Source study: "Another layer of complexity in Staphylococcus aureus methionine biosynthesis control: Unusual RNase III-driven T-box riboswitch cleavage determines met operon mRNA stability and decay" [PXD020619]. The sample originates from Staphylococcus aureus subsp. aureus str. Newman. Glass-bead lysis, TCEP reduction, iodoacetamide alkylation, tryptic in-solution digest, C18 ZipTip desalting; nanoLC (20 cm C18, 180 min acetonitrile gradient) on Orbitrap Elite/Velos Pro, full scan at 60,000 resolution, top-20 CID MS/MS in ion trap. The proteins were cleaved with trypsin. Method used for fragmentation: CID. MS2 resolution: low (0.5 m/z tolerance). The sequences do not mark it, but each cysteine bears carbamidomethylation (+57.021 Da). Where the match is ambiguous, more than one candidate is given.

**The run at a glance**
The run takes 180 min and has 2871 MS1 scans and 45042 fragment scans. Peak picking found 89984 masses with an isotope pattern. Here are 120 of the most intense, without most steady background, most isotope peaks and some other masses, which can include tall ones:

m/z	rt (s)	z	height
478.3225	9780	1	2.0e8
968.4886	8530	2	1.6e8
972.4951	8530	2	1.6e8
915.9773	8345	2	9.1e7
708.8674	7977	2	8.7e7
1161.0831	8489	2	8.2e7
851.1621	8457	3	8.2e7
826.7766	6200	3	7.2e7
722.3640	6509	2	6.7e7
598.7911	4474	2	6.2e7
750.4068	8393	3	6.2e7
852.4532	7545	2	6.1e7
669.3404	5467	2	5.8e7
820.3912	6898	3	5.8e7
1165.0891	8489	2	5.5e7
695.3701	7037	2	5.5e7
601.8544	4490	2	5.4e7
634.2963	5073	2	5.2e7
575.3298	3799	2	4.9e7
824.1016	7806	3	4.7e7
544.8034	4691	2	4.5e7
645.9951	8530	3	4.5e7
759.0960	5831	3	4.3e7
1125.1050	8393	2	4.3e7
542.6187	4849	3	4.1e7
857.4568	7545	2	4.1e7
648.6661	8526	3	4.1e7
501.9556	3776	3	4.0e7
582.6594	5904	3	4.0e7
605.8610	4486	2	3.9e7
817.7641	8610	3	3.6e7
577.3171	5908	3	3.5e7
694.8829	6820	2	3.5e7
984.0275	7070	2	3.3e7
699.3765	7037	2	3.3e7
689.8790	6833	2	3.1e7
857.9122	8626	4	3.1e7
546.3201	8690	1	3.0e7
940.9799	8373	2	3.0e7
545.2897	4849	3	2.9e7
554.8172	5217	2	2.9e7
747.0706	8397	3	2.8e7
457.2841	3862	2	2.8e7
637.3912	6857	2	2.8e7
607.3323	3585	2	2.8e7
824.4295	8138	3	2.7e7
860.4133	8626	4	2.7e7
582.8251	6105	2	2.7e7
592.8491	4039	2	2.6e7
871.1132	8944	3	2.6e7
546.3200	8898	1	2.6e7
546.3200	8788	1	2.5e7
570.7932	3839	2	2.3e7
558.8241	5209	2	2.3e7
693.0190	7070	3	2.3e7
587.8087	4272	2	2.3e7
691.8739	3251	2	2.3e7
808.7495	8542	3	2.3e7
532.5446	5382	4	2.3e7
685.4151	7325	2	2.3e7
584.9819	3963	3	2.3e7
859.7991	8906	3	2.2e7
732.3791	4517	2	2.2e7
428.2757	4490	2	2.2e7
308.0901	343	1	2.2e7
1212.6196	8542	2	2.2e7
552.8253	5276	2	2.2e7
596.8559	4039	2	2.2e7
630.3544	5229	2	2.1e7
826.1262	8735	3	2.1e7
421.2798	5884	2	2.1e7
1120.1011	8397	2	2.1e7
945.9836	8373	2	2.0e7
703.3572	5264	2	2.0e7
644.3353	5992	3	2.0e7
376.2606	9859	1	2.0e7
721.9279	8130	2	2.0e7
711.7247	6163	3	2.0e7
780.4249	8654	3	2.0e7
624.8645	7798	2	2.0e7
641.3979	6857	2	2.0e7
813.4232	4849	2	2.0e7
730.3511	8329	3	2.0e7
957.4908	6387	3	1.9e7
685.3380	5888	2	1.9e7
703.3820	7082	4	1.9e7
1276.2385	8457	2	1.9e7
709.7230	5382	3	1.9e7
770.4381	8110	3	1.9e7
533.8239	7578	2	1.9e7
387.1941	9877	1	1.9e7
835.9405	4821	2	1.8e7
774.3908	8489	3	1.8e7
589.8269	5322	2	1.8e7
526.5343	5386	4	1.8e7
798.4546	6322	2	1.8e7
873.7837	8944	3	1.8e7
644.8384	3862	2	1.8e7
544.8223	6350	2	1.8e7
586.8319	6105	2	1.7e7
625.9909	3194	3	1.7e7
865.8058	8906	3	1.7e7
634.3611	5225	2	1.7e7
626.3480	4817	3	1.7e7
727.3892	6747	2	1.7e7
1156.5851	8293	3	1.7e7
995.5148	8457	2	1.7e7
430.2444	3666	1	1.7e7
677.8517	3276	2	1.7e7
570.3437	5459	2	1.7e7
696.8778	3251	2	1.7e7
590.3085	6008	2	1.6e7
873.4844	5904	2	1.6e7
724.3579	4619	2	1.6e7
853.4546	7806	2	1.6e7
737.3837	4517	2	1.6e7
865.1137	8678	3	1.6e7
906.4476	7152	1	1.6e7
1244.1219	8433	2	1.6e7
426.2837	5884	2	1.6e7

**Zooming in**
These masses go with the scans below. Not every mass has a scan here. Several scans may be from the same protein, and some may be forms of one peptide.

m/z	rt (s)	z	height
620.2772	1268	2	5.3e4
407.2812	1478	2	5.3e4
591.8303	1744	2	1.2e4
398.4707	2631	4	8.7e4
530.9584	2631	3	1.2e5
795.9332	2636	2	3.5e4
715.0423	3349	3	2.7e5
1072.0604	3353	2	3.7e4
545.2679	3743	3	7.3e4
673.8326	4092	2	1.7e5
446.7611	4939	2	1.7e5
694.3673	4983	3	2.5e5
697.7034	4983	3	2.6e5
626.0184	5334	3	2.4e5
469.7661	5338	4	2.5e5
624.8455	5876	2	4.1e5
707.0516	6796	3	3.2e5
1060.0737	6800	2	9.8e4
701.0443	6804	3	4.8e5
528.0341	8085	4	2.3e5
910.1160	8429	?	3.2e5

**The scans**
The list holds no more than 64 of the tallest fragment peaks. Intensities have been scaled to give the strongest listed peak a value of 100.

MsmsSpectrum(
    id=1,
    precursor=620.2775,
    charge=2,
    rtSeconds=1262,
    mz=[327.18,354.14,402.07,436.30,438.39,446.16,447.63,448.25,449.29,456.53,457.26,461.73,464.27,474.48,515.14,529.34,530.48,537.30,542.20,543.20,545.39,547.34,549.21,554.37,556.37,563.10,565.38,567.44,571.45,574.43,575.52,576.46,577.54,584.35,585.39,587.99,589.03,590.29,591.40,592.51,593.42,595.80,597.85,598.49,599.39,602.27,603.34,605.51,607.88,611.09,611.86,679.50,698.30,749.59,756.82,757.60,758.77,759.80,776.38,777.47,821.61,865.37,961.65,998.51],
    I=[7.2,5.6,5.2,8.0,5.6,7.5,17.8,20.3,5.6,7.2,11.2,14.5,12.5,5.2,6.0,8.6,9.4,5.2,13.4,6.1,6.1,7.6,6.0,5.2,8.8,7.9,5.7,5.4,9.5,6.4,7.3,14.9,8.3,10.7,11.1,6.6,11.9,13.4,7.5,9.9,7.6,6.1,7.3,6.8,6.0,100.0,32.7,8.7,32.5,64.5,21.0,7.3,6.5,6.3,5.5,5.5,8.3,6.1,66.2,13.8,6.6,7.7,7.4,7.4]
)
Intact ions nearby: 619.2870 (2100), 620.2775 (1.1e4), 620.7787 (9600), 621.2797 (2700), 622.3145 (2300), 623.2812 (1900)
Top candidate: no reliable match

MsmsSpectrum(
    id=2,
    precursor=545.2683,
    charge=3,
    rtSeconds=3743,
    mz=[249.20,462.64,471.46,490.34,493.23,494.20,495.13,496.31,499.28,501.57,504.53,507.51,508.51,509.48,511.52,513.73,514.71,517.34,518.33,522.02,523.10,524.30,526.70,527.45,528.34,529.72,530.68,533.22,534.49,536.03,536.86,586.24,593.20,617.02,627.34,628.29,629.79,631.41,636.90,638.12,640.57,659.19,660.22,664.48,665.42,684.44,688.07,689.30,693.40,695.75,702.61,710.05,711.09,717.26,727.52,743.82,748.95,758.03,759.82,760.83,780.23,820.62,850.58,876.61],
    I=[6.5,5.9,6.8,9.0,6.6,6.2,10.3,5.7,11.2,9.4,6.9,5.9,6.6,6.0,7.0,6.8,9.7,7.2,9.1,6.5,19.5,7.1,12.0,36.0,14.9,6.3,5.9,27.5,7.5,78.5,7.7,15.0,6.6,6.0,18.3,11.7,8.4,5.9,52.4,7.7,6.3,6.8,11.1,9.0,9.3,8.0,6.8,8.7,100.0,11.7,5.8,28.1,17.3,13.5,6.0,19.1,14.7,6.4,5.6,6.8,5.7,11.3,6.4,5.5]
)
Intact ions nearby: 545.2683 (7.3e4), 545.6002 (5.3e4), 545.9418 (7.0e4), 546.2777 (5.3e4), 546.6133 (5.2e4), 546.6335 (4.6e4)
Top candidate: FTITTTKDVYECR (secure, 99%)
Source protein: Pyridine nucleotide-disulphide oxidoreductase (NWMN_1388, A0A0H3K8L5)
Peak assignments:
m/z 249.20: b2
m/z 536.03: y8++
m/z 586.24: y9++ or b10++
m/z 627.34: y4
m/z 636.90: y10++
m/z 665.42: b6
m/z 693.40: y11++
m/z 743.82: y12++

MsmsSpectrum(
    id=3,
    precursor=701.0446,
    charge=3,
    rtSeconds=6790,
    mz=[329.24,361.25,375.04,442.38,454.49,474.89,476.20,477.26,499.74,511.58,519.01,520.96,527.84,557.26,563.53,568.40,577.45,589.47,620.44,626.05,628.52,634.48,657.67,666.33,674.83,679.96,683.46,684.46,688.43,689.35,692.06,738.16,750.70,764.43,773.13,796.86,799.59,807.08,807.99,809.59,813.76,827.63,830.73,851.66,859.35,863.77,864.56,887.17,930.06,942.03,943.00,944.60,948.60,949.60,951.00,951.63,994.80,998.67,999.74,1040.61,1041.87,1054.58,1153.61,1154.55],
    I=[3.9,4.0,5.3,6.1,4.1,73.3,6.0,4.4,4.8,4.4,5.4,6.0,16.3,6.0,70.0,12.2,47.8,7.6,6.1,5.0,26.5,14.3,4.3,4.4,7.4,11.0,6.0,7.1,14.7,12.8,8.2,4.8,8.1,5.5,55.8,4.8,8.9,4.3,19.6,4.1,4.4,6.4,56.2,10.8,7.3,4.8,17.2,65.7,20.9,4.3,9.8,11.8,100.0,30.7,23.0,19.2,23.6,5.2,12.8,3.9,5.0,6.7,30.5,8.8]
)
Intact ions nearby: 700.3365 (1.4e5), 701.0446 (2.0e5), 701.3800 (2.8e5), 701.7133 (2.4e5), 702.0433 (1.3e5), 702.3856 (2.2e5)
Top candidate: LSQIDPERDVPYVLDTIK (secure, 99%)
Source protein: Uroporphyrinogen decarboxylase (hemE, A6QI15)
Peak assignments:
m/z 329.24: b3
m/z 361.25: y3
m/z 442.38: b4
m/z 474.89: y8++
m/z 476.20: y4
m/z 527.84: b9++
m/z 557.26: b5
m/z 568.40: b10-H2O++
m/z 577.45: b10++
m/z 589.47: y5
m/z 626.05: b11++
m/z 634.48: y16+++
m/z 688.43: y6
m/z 773.13: y13++
m/z 830.73: y14++
m/z 851.66: y7
m/z 887.17: y15++
m/z 948.60: y8
m/z 949.60: y8 iso1
m/z 951.00: y16++
m/z 994.80: y17++
m/z 1054.58: b9
m/z 1153.61: b10
m/z 1154.55: b10 iso1

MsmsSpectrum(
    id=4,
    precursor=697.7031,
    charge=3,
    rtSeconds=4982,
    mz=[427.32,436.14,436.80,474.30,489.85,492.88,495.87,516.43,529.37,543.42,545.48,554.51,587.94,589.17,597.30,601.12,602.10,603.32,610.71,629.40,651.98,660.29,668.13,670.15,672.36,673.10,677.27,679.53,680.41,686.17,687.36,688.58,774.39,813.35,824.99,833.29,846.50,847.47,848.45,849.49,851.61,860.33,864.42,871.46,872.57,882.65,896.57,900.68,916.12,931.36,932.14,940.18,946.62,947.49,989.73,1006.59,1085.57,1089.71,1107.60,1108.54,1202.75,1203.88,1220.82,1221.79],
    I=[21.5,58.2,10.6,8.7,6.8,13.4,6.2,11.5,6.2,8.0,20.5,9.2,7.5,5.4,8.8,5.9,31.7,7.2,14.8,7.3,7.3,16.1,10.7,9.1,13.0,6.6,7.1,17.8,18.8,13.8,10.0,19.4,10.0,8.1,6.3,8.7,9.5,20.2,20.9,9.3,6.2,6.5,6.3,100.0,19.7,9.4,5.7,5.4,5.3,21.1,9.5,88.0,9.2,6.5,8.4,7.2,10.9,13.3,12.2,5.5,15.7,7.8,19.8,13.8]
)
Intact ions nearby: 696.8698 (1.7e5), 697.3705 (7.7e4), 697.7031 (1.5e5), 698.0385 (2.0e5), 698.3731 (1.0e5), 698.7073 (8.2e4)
Top candidate: IVDVEIHTVTLPNGETSTR[+10.0083] (secure, 99%)
Source protein: ADP-ribose pyrophosphatase (NWMN_1407, A0A0H3K893)
Peak assignments:
m/z 427.32: b4
m/z 436.14: y8++
m/z 474.30: y4
m/z 492.88: y9++
m/z 543.42: y10++
m/z 545.48: b10-H2O++
m/z 554.51: b10++
m/z 602.10: b11-H2O++
m/z 660.29: y6
m/z 774.39: y7
m/z 833.29: y15++
m/z 871.46: y8
m/z 872.57: y8 iso1
m/z 882.65: y16++
m/z 940.18: y17++
m/z 989.73: y18++
m/z 1006.59: b9
m/z 1085.57: y10
m/z 1107.60: b10
m/z 1108.54: b10 iso1
m/z 1202.75: b11-H2O
m/z 1203.88: b11-H2O iso1
m/z 1220.82: b11
m/z 1221.79: b11 iso1

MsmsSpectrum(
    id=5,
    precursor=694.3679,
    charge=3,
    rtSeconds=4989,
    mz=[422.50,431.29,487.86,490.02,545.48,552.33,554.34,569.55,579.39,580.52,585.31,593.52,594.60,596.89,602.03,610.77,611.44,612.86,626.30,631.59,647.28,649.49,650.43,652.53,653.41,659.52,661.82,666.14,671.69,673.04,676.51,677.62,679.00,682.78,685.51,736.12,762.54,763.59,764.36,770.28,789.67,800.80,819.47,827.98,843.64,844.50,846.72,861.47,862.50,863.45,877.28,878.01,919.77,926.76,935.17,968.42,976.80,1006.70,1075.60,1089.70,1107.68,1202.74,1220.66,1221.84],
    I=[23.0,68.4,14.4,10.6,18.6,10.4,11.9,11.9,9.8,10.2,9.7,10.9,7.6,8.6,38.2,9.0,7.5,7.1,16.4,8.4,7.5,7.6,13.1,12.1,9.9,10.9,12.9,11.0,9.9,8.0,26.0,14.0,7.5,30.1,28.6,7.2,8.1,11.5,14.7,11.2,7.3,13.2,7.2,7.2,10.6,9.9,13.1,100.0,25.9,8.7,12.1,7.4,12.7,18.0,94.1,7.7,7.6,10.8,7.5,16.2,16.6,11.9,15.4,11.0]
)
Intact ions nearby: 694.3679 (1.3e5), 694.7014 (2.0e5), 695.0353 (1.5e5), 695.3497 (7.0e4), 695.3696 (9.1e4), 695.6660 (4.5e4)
Relative to scan 4, the neutral mass is about 10.01 Da lighter. Shared peaks include that scan's b9, b10, b10++ and b11. Moved by the same mass, divided by the ion's charge: scan 4's y7 to 764.36, y8 to 861.47, y8++ to 431.29, y9++ to 487.86, y10 to 1075.60.
Top candidate: IVDVEIHTVTLPNGETSTR (secure, 99%)
Source protein: ADP-ribose pyrophosphatase (NWMN_1407, A0A0H3K893)
Peak assignments:
m/z 431.29: y8++
m/z 487.86: y9++
m/z 545.48: b10-H2O++
m/z 554.34: b10++
m/z 602.03: b11-H2O++
m/z 650.43: y6 or b12-H2O++
m/z 659.52: b12++
m/z 736.12: b14-H2O++
m/z 763.59: y14++
m/z 764.36: y7
m/z 827.98: y15++
m/z 861.47: y8
m/z 862.50: y8 iso1
m/z 935.17: y17++
m/z 1006.70: b9
m/z 1075.60: y10
m/z 1107.68: b10
m/z 1202.74: b11-H2O
m/z 1220.66: b11
m/z 1221.84: b11 iso1

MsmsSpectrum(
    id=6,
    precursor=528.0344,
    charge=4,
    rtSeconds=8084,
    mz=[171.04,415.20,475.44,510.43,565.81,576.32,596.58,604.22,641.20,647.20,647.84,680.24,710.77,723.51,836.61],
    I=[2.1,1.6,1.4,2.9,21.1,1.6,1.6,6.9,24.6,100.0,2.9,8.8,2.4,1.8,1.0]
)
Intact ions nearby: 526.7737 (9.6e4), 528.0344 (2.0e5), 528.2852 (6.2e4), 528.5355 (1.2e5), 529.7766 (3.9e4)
Top candidate: AVEDFKDLEIILFGDEKK (secure, 99%)
Source protein: Phosphate acyltransferase (plsX, A6QGC9)
Peak assignments:
m/z 171.04: b2
m/z 415.20: b4
m/z 565.81: y14+++
m/z 576.32: y5
m/z 604.22: y15+++
m/z 641.20: y16-H2O+++
m/z 647.20: y16+++
m/z 680.24: y17+++
m/z 710.77: y12++

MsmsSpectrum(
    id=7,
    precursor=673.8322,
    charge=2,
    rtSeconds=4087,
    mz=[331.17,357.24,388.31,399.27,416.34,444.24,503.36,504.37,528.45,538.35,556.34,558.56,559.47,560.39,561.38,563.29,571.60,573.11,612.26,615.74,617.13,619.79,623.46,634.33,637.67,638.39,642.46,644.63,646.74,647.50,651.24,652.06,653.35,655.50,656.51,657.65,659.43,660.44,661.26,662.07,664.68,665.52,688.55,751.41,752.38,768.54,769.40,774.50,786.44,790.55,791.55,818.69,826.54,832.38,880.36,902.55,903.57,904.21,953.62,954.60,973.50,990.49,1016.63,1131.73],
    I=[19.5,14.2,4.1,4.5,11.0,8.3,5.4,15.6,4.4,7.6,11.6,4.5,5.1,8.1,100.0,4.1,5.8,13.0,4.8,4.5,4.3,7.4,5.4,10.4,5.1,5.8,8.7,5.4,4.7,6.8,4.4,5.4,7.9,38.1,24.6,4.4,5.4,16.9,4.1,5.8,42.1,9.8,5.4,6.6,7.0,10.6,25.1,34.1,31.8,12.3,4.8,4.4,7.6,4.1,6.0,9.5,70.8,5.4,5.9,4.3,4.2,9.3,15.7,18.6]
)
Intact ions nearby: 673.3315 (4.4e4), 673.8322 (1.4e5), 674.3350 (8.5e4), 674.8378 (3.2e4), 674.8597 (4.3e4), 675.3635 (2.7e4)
Top candidate: TNDIENVGFTAR[+10.0083] (secure, 99%)
Source protein: Alanine--tRNA ligase (alaS, A6QHF9)
Peak assignments:
m/z 331.17: b3
m/z 357.24: y3
m/z 416.34: a4
m/z 444.24: b4
m/z 504.37: y4
m/z 556.34: b5-NH3
m/z 561.38: y5
m/z 623.46: y11++
m/z 642.46: y6-H2O
m/z 660.44: y6
m/z 661.26: y6 iso1
m/z 664.68: parent-H2O++
m/z 769.40: b7-NH3
m/z 774.50: y7
m/z 786.44: b7
m/z 903.57: y8
m/z 973.50: b9-NH3
m/z 990.49: b9
m/z 1016.63: y9
m/z 1131.73: y10

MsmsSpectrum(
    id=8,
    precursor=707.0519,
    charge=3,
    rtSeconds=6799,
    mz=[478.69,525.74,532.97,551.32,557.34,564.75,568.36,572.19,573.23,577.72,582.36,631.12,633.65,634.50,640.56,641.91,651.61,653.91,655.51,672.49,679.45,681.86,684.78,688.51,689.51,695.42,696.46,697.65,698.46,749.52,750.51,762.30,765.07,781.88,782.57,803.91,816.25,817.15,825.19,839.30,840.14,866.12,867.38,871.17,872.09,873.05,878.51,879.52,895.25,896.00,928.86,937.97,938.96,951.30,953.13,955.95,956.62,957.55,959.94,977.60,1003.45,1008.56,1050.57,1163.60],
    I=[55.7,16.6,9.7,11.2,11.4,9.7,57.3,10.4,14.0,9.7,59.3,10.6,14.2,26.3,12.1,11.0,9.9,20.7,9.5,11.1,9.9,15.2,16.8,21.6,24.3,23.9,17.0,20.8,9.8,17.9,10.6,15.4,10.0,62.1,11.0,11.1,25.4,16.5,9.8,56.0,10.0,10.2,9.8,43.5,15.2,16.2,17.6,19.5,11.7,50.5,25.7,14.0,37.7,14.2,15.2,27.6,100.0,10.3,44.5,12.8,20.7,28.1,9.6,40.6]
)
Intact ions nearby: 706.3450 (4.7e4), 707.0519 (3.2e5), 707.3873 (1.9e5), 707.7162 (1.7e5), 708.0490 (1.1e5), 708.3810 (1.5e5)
Relative to scan 3, this peptide measures about 18.02 Da heavier. Shared peaks include scan 3's b5. Shifted by that mass, divided by the ion's charge: that scan's y13++ to 781.88, y14++ to 839.30, y15++ to 896.00, y16++ to 959.94, y17++ to 1003.45.
Top candidate: LSQIDPER[+10.0083]DVPYVLDTIK[+8.0142] (secure, 99%)
Source protein: Uroporphyrinogen decarboxylase (hemE, A6QI15)
Peak assignments:
m/z 478.69: y8++
m/z 532.97: b9++
m/z 557.34: b5
m/z 582.36: b10++
m/z 631.12: b11++
m/z 679.45: y6-NH3
m/z 781.88: y13++
m/z 839.30: y14++
m/z 896.00: y15++
m/z 956.62: y8
m/z 957.55: y8 iso1
m/z 959.94: y16++
m/z 1003.45: y17++
m/z 1163.60: b10

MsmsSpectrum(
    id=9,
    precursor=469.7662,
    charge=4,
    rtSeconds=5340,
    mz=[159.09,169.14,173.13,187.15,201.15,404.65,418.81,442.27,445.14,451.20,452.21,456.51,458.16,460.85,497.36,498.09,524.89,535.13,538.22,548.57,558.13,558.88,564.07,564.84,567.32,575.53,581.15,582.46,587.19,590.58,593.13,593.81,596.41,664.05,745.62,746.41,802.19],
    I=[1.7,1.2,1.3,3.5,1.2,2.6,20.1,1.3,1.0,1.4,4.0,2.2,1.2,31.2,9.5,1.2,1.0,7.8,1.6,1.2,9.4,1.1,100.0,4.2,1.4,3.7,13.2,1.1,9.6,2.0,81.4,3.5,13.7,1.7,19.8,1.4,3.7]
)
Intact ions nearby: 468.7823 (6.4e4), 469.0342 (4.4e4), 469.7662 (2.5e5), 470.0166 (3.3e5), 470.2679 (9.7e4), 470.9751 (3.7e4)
Top candidate: VSSIYDHLVK[+8.0142]EESLIK[+8.0142] (secure, 99%)
Source protein: 6-phosphogluconate dehydrogenase, decarboxylating (NWMN_2201, A0A0H3KID5)
Peak assignments:
m/z 187.15: b2
m/z 404.65: y10+++
m/z 497.36: y12+++
m/z 535.13: y13+++
m/z 558.13: y14-H2O+++
m/z 564.07: y14+++
m/z 587.19: y15-H2O+++
m/z 593.13: y15+++
m/z 745.62: y12++

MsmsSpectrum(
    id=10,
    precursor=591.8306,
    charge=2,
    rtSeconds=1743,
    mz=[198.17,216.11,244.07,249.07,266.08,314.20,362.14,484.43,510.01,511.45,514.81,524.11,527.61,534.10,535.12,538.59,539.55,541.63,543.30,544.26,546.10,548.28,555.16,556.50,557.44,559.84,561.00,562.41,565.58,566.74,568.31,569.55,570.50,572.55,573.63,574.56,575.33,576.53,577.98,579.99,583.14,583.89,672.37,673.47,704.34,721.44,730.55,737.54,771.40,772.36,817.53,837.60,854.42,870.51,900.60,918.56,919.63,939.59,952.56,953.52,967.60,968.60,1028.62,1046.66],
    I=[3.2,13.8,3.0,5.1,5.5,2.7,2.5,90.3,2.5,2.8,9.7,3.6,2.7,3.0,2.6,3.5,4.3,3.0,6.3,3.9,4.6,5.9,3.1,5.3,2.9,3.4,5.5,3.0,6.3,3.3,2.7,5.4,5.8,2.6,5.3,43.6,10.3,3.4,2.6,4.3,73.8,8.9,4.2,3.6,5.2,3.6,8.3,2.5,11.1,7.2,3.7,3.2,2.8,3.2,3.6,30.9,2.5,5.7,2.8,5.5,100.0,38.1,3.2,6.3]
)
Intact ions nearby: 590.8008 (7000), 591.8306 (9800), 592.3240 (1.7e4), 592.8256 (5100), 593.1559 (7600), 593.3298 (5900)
Top candidate: SKPVVEPMAPK (secure, 99%)
Source protein: Uncharacterized protein (NWMN_1475, A0A0H3K8T0)
Peak assignments:
m/z 198.17: b2-H2O
m/z 216.11: b2
m/z 244.07: y2
m/z 484.43: y9++
m/z 511.45: b5
m/z 543.30: y5
m/z 548.28: y10++
m/z 583.14: parent-H2O++
m/z 672.37: y6
m/z 737.54: b7
m/z 771.40: y7
m/z 772.36: y7 iso1
m/z 870.51: y8
m/z 939.59: b9
m/z 967.60: y9
m/z 968.60: y9 iso1

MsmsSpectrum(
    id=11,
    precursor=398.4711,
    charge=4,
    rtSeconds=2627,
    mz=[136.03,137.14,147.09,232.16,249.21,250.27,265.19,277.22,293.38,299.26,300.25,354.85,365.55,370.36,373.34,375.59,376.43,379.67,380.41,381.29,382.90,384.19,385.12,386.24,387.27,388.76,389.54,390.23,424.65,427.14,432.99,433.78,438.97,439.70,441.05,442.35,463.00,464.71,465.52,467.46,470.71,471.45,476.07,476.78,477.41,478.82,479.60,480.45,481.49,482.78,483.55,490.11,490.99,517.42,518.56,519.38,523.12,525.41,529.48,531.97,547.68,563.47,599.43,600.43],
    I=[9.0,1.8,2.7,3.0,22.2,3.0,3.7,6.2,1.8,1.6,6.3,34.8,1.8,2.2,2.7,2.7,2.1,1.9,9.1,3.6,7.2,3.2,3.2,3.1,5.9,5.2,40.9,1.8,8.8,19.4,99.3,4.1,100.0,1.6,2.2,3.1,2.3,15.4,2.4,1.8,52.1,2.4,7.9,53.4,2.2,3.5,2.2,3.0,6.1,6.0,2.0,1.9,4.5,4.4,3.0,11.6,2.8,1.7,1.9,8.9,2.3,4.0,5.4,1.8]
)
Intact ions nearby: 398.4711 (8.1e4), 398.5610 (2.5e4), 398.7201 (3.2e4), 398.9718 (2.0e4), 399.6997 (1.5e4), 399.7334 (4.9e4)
Top candidate: YIDHTLLK[+8.0142]PESTR[+10.0083] (probable, 95%)
Source protein: Deoxyribose-phosphate aldolase 1 (deoC1, P61108)
Peak assignments:
m/z 136.03: immonium Y
m/z 249.21: a2
m/z 277.22: b2
m/z 354.85: y9+++
m/z 373.34: y3
m/z 424.65: y7++
m/z 438.97: y11+++
m/z 476.78: y12+++
m/z 531.97: y9++
m/z 599.43: y5
m/z 600.43: y5 iso1

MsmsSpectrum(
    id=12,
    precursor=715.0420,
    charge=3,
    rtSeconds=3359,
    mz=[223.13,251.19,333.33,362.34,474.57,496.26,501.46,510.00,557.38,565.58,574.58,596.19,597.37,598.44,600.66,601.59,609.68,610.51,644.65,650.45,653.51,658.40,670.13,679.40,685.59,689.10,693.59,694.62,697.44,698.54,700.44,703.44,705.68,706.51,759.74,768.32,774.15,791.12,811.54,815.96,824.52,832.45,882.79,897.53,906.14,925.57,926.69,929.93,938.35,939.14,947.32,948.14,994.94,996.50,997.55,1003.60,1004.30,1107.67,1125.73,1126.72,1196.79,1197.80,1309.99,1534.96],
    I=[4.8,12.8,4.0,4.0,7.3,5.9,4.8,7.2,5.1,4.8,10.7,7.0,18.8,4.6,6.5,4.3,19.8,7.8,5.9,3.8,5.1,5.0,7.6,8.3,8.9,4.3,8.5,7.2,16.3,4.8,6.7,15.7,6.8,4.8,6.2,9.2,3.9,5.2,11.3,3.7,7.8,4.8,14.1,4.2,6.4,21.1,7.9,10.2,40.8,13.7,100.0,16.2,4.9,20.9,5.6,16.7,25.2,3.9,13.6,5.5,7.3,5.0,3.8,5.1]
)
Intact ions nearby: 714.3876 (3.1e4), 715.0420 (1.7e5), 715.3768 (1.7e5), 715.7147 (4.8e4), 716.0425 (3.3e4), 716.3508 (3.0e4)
Top candidate: HIETKPQLAEANTLTYGTR (secure, 99%)
Source protein: 6-phosphogluconate dehydrogenase, decarboxylating (NWMN_2201, A0A0H3KID5)
Peak assignments:
m/z 223.13: a2
m/z 251.19: b2
m/z 333.33: y3
m/z 362.34: b3-H2O
m/z 474.57: b8++
m/z 496.26: y4
m/z 510.00: b9++
m/z 574.58: b10++
m/z 597.37: y5
m/z 598.44: y5 iso1
m/z 609.68: b11++ or b5
m/z 768.32: y14++
m/z 774.15: b14++
m/z 811.54: y7
m/z 824.52: b15++
m/z 882.79: y16++
m/z 906.14: b16++
m/z 925.57: y8
m/z 926.69: y8 iso1
m/z 938.35: y17-H2O++
m/z 947.32: y17++
m/z 996.50: y9
m/z 997.55: y9 iso1
m/z 1003.60: y18++
m/z 1107.67: y10-H2O
m/z 1125.73: y10
m/z 1126.72: y10 iso1
m/z 1196.79: y11
m/z 1197.80: y11 iso1
m/z 1534.96: y14

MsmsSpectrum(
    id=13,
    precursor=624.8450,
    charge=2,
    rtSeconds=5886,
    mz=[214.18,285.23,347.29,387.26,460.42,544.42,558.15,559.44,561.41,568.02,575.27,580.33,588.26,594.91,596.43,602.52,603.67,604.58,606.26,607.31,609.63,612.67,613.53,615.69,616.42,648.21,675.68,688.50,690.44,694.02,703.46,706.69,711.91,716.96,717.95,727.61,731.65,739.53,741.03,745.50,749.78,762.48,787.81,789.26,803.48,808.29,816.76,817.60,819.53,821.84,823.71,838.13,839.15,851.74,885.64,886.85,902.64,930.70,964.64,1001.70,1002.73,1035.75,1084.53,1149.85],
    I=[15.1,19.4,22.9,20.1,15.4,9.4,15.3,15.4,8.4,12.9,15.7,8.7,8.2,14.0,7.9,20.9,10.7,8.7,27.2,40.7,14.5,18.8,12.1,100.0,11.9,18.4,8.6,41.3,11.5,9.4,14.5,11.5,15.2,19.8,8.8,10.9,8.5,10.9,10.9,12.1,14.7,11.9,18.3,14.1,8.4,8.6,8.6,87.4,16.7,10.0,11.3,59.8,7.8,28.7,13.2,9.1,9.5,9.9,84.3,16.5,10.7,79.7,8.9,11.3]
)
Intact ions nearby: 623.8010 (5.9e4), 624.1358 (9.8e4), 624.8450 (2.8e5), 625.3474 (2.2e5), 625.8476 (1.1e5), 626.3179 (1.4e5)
Top candidate: VNAFEEVLTVK (secure, 99%)
Source protein: Pyridine nucleotide-disulphide oxidoreductase (NWMN_1388, A0A0H3K8L5)
Peak assignments:
m/z 214.18: b2
m/z 285.23: b3
m/z 347.29: y3
m/z 460.42: y4
m/z 559.44: y5
m/z 561.41: b5
m/z 615.69: parent-H2O++
m/z 688.50: y6
m/z 690.44: b6
m/z 817.60: y7
m/z 902.64: b8
m/z 964.64: y8
m/z 1035.75: y9

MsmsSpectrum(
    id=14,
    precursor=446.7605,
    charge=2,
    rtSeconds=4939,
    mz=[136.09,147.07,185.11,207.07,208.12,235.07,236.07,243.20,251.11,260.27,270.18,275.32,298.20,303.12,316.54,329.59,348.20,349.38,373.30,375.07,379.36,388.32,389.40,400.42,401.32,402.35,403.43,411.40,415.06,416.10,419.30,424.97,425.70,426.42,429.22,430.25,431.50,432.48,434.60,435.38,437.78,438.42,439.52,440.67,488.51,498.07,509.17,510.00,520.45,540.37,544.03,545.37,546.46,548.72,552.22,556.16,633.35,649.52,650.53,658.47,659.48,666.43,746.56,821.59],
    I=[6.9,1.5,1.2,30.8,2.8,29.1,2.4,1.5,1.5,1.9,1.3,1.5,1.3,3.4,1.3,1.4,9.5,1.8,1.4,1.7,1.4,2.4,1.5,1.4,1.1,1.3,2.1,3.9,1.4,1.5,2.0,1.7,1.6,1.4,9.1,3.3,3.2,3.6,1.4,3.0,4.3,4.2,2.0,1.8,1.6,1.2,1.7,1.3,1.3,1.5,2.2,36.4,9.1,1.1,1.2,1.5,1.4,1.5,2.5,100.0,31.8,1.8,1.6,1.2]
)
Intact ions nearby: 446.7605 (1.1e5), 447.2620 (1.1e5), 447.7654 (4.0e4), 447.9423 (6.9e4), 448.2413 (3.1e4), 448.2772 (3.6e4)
Top candidate: AYIGDILK (secure, 99%)
Source protein: NAD dependent epimerase/dehydratase family protein (NWMN_2341, A0A0H3KIN8)
Peak assignments:
m/z 136.09: immonium Y
m/z 207.07: a2
m/z 235.07: b2
m/z 348.20: b3
m/z 411.40: y7++
m/z 437.78: parent-H2O++
m/z 545.37: y5
m/z 546.46: y5 iso1
m/z 658.47: y6
m/z 659.48: y6 iso1

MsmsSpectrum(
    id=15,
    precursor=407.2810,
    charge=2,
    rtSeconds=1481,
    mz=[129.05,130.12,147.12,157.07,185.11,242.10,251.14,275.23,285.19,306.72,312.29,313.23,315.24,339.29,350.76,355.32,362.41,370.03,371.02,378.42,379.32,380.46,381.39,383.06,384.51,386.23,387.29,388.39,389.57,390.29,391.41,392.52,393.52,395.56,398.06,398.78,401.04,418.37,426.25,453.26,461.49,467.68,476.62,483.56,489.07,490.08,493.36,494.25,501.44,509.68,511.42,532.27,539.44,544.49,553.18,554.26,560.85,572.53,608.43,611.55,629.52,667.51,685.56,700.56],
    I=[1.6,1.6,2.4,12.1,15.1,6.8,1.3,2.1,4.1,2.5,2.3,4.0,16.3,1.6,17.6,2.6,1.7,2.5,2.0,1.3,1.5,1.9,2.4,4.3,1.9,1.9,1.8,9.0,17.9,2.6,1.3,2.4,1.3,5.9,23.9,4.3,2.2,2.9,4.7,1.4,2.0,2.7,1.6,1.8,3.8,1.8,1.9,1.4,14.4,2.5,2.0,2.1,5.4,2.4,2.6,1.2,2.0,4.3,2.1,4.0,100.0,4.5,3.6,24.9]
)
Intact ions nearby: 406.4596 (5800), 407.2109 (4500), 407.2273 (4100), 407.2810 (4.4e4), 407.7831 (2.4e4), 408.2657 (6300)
Top candidate: LAGAILKK (secure, 99%)
Source protein: Phosphate acyltransferase (plsX, A6QGC9)
Peak assignments:
m/z 147.12: y1
m/z 157.07: a2
m/z 185.11: b2
m/z 275.23: y2
m/z 313.23: b4
m/z 315.24: y6++
m/z 350.76: y7++
m/z 388.39: y3
m/z 426.25: b5
m/z 501.44: y4
m/z 539.44: b6
m/z 572.53: y5
m/z 629.52: y6
m/z 667.51: b7
m/z 700.56: y7

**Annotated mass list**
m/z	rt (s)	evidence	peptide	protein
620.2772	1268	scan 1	not assigned	-
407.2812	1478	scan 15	LAGAILKK	plsX
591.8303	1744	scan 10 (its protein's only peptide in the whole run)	SKPVVEPMAPK	Uncharacterized protein (A0A0H3K8T0) (rests on one peptide)
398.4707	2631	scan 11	YIDHTLLK[+8.0142]PESTR[+10.0083]	deoC1
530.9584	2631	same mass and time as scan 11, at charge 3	YIDHTLLK[+8.0142]PESTR[+10.0083]	deoC1
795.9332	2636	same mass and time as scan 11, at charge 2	YIDHTLLK[+8.0142]PESTR[+10.0083]	deoC1
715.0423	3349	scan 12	HIETKPQLAEANTLTYGTR	6-phosphogluconate dehydrogenase, decarboxylating (A0A0H3KID5)
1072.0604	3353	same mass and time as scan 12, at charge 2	HIETKPQLAEANTLTYGTR	6-phosphogluconate dehydrogenase, decarboxylating (A0A0H3KID5)
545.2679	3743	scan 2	FTITTTKDVYECR	Pyridine nucleotide-disulphide oxidoreductase (A0A0H3K8L5)
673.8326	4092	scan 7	TNDIENVGFTAR[+10.0083]	alaS
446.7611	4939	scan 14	AYIGDILK	NAD dependent epimerase/dehydratase family protein (A0A0H3KIN8)
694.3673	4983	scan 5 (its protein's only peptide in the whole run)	IVDVEIHTVTLPNGETSTR	ADP-ribose pyrophosphatase (A0A0H3K893) (rests on one peptide)
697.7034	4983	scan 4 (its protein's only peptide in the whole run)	IVDVEIHTVTLPNGETSTR[+10.0083]	ADP-ribose pyrophosphatase (A0A0H3K893) (rests on one peptide)
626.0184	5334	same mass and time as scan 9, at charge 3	VSSIYDHLVK[+8.0142]EESLIK[+8.0142]	6-phosphogluconate dehydrogenase, decarboxylating (A0A0H3KID5)
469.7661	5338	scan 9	VSSIYDHLVK[+8.0142]EESLIK[+8.0142]	6-phosphogluconate dehydrogenase, decarboxylating (A0A0H3KID5)
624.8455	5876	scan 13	VNAFEEVLTVK	Pyridine nucleotide-disulphide oxidoreductase (A0A0H3K8L5)
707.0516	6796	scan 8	LSQIDPER[+10.0083]DVPYVLDTIK[+8.0142]	hemE
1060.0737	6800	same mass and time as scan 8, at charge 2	LSQIDPER[+10.0083]DVPYVLDTIK[+8.0142]	hemE
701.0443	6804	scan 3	LSQIDPERDVPYVLDTIK	hemE
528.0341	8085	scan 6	AVEDFKDLEIILFGDEKK	plsX
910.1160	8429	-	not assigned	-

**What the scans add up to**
- Scans 2 and 13: 2 peptides of Pyridine nucleotide-disulphide oxidoreductase (NWMN_1388, A0A0H3K8L5). These scans cover residues 91-101 and 107-119 of its 328 residues.
- Scans 6 and 15: 2 peptides of Phosphate acyltransferase (plsX, A6QGC9). These scans cover residues 25-42 and 255-262 of its 328 residues.
- Scans 9 and 12: 2 peptides of 6-phosphogluconate dehydrogenase, decarboxylating (NWMN_2201, A0A0H3KID5). These scans cover residues 124-142 and 176-191 of its 360 residues.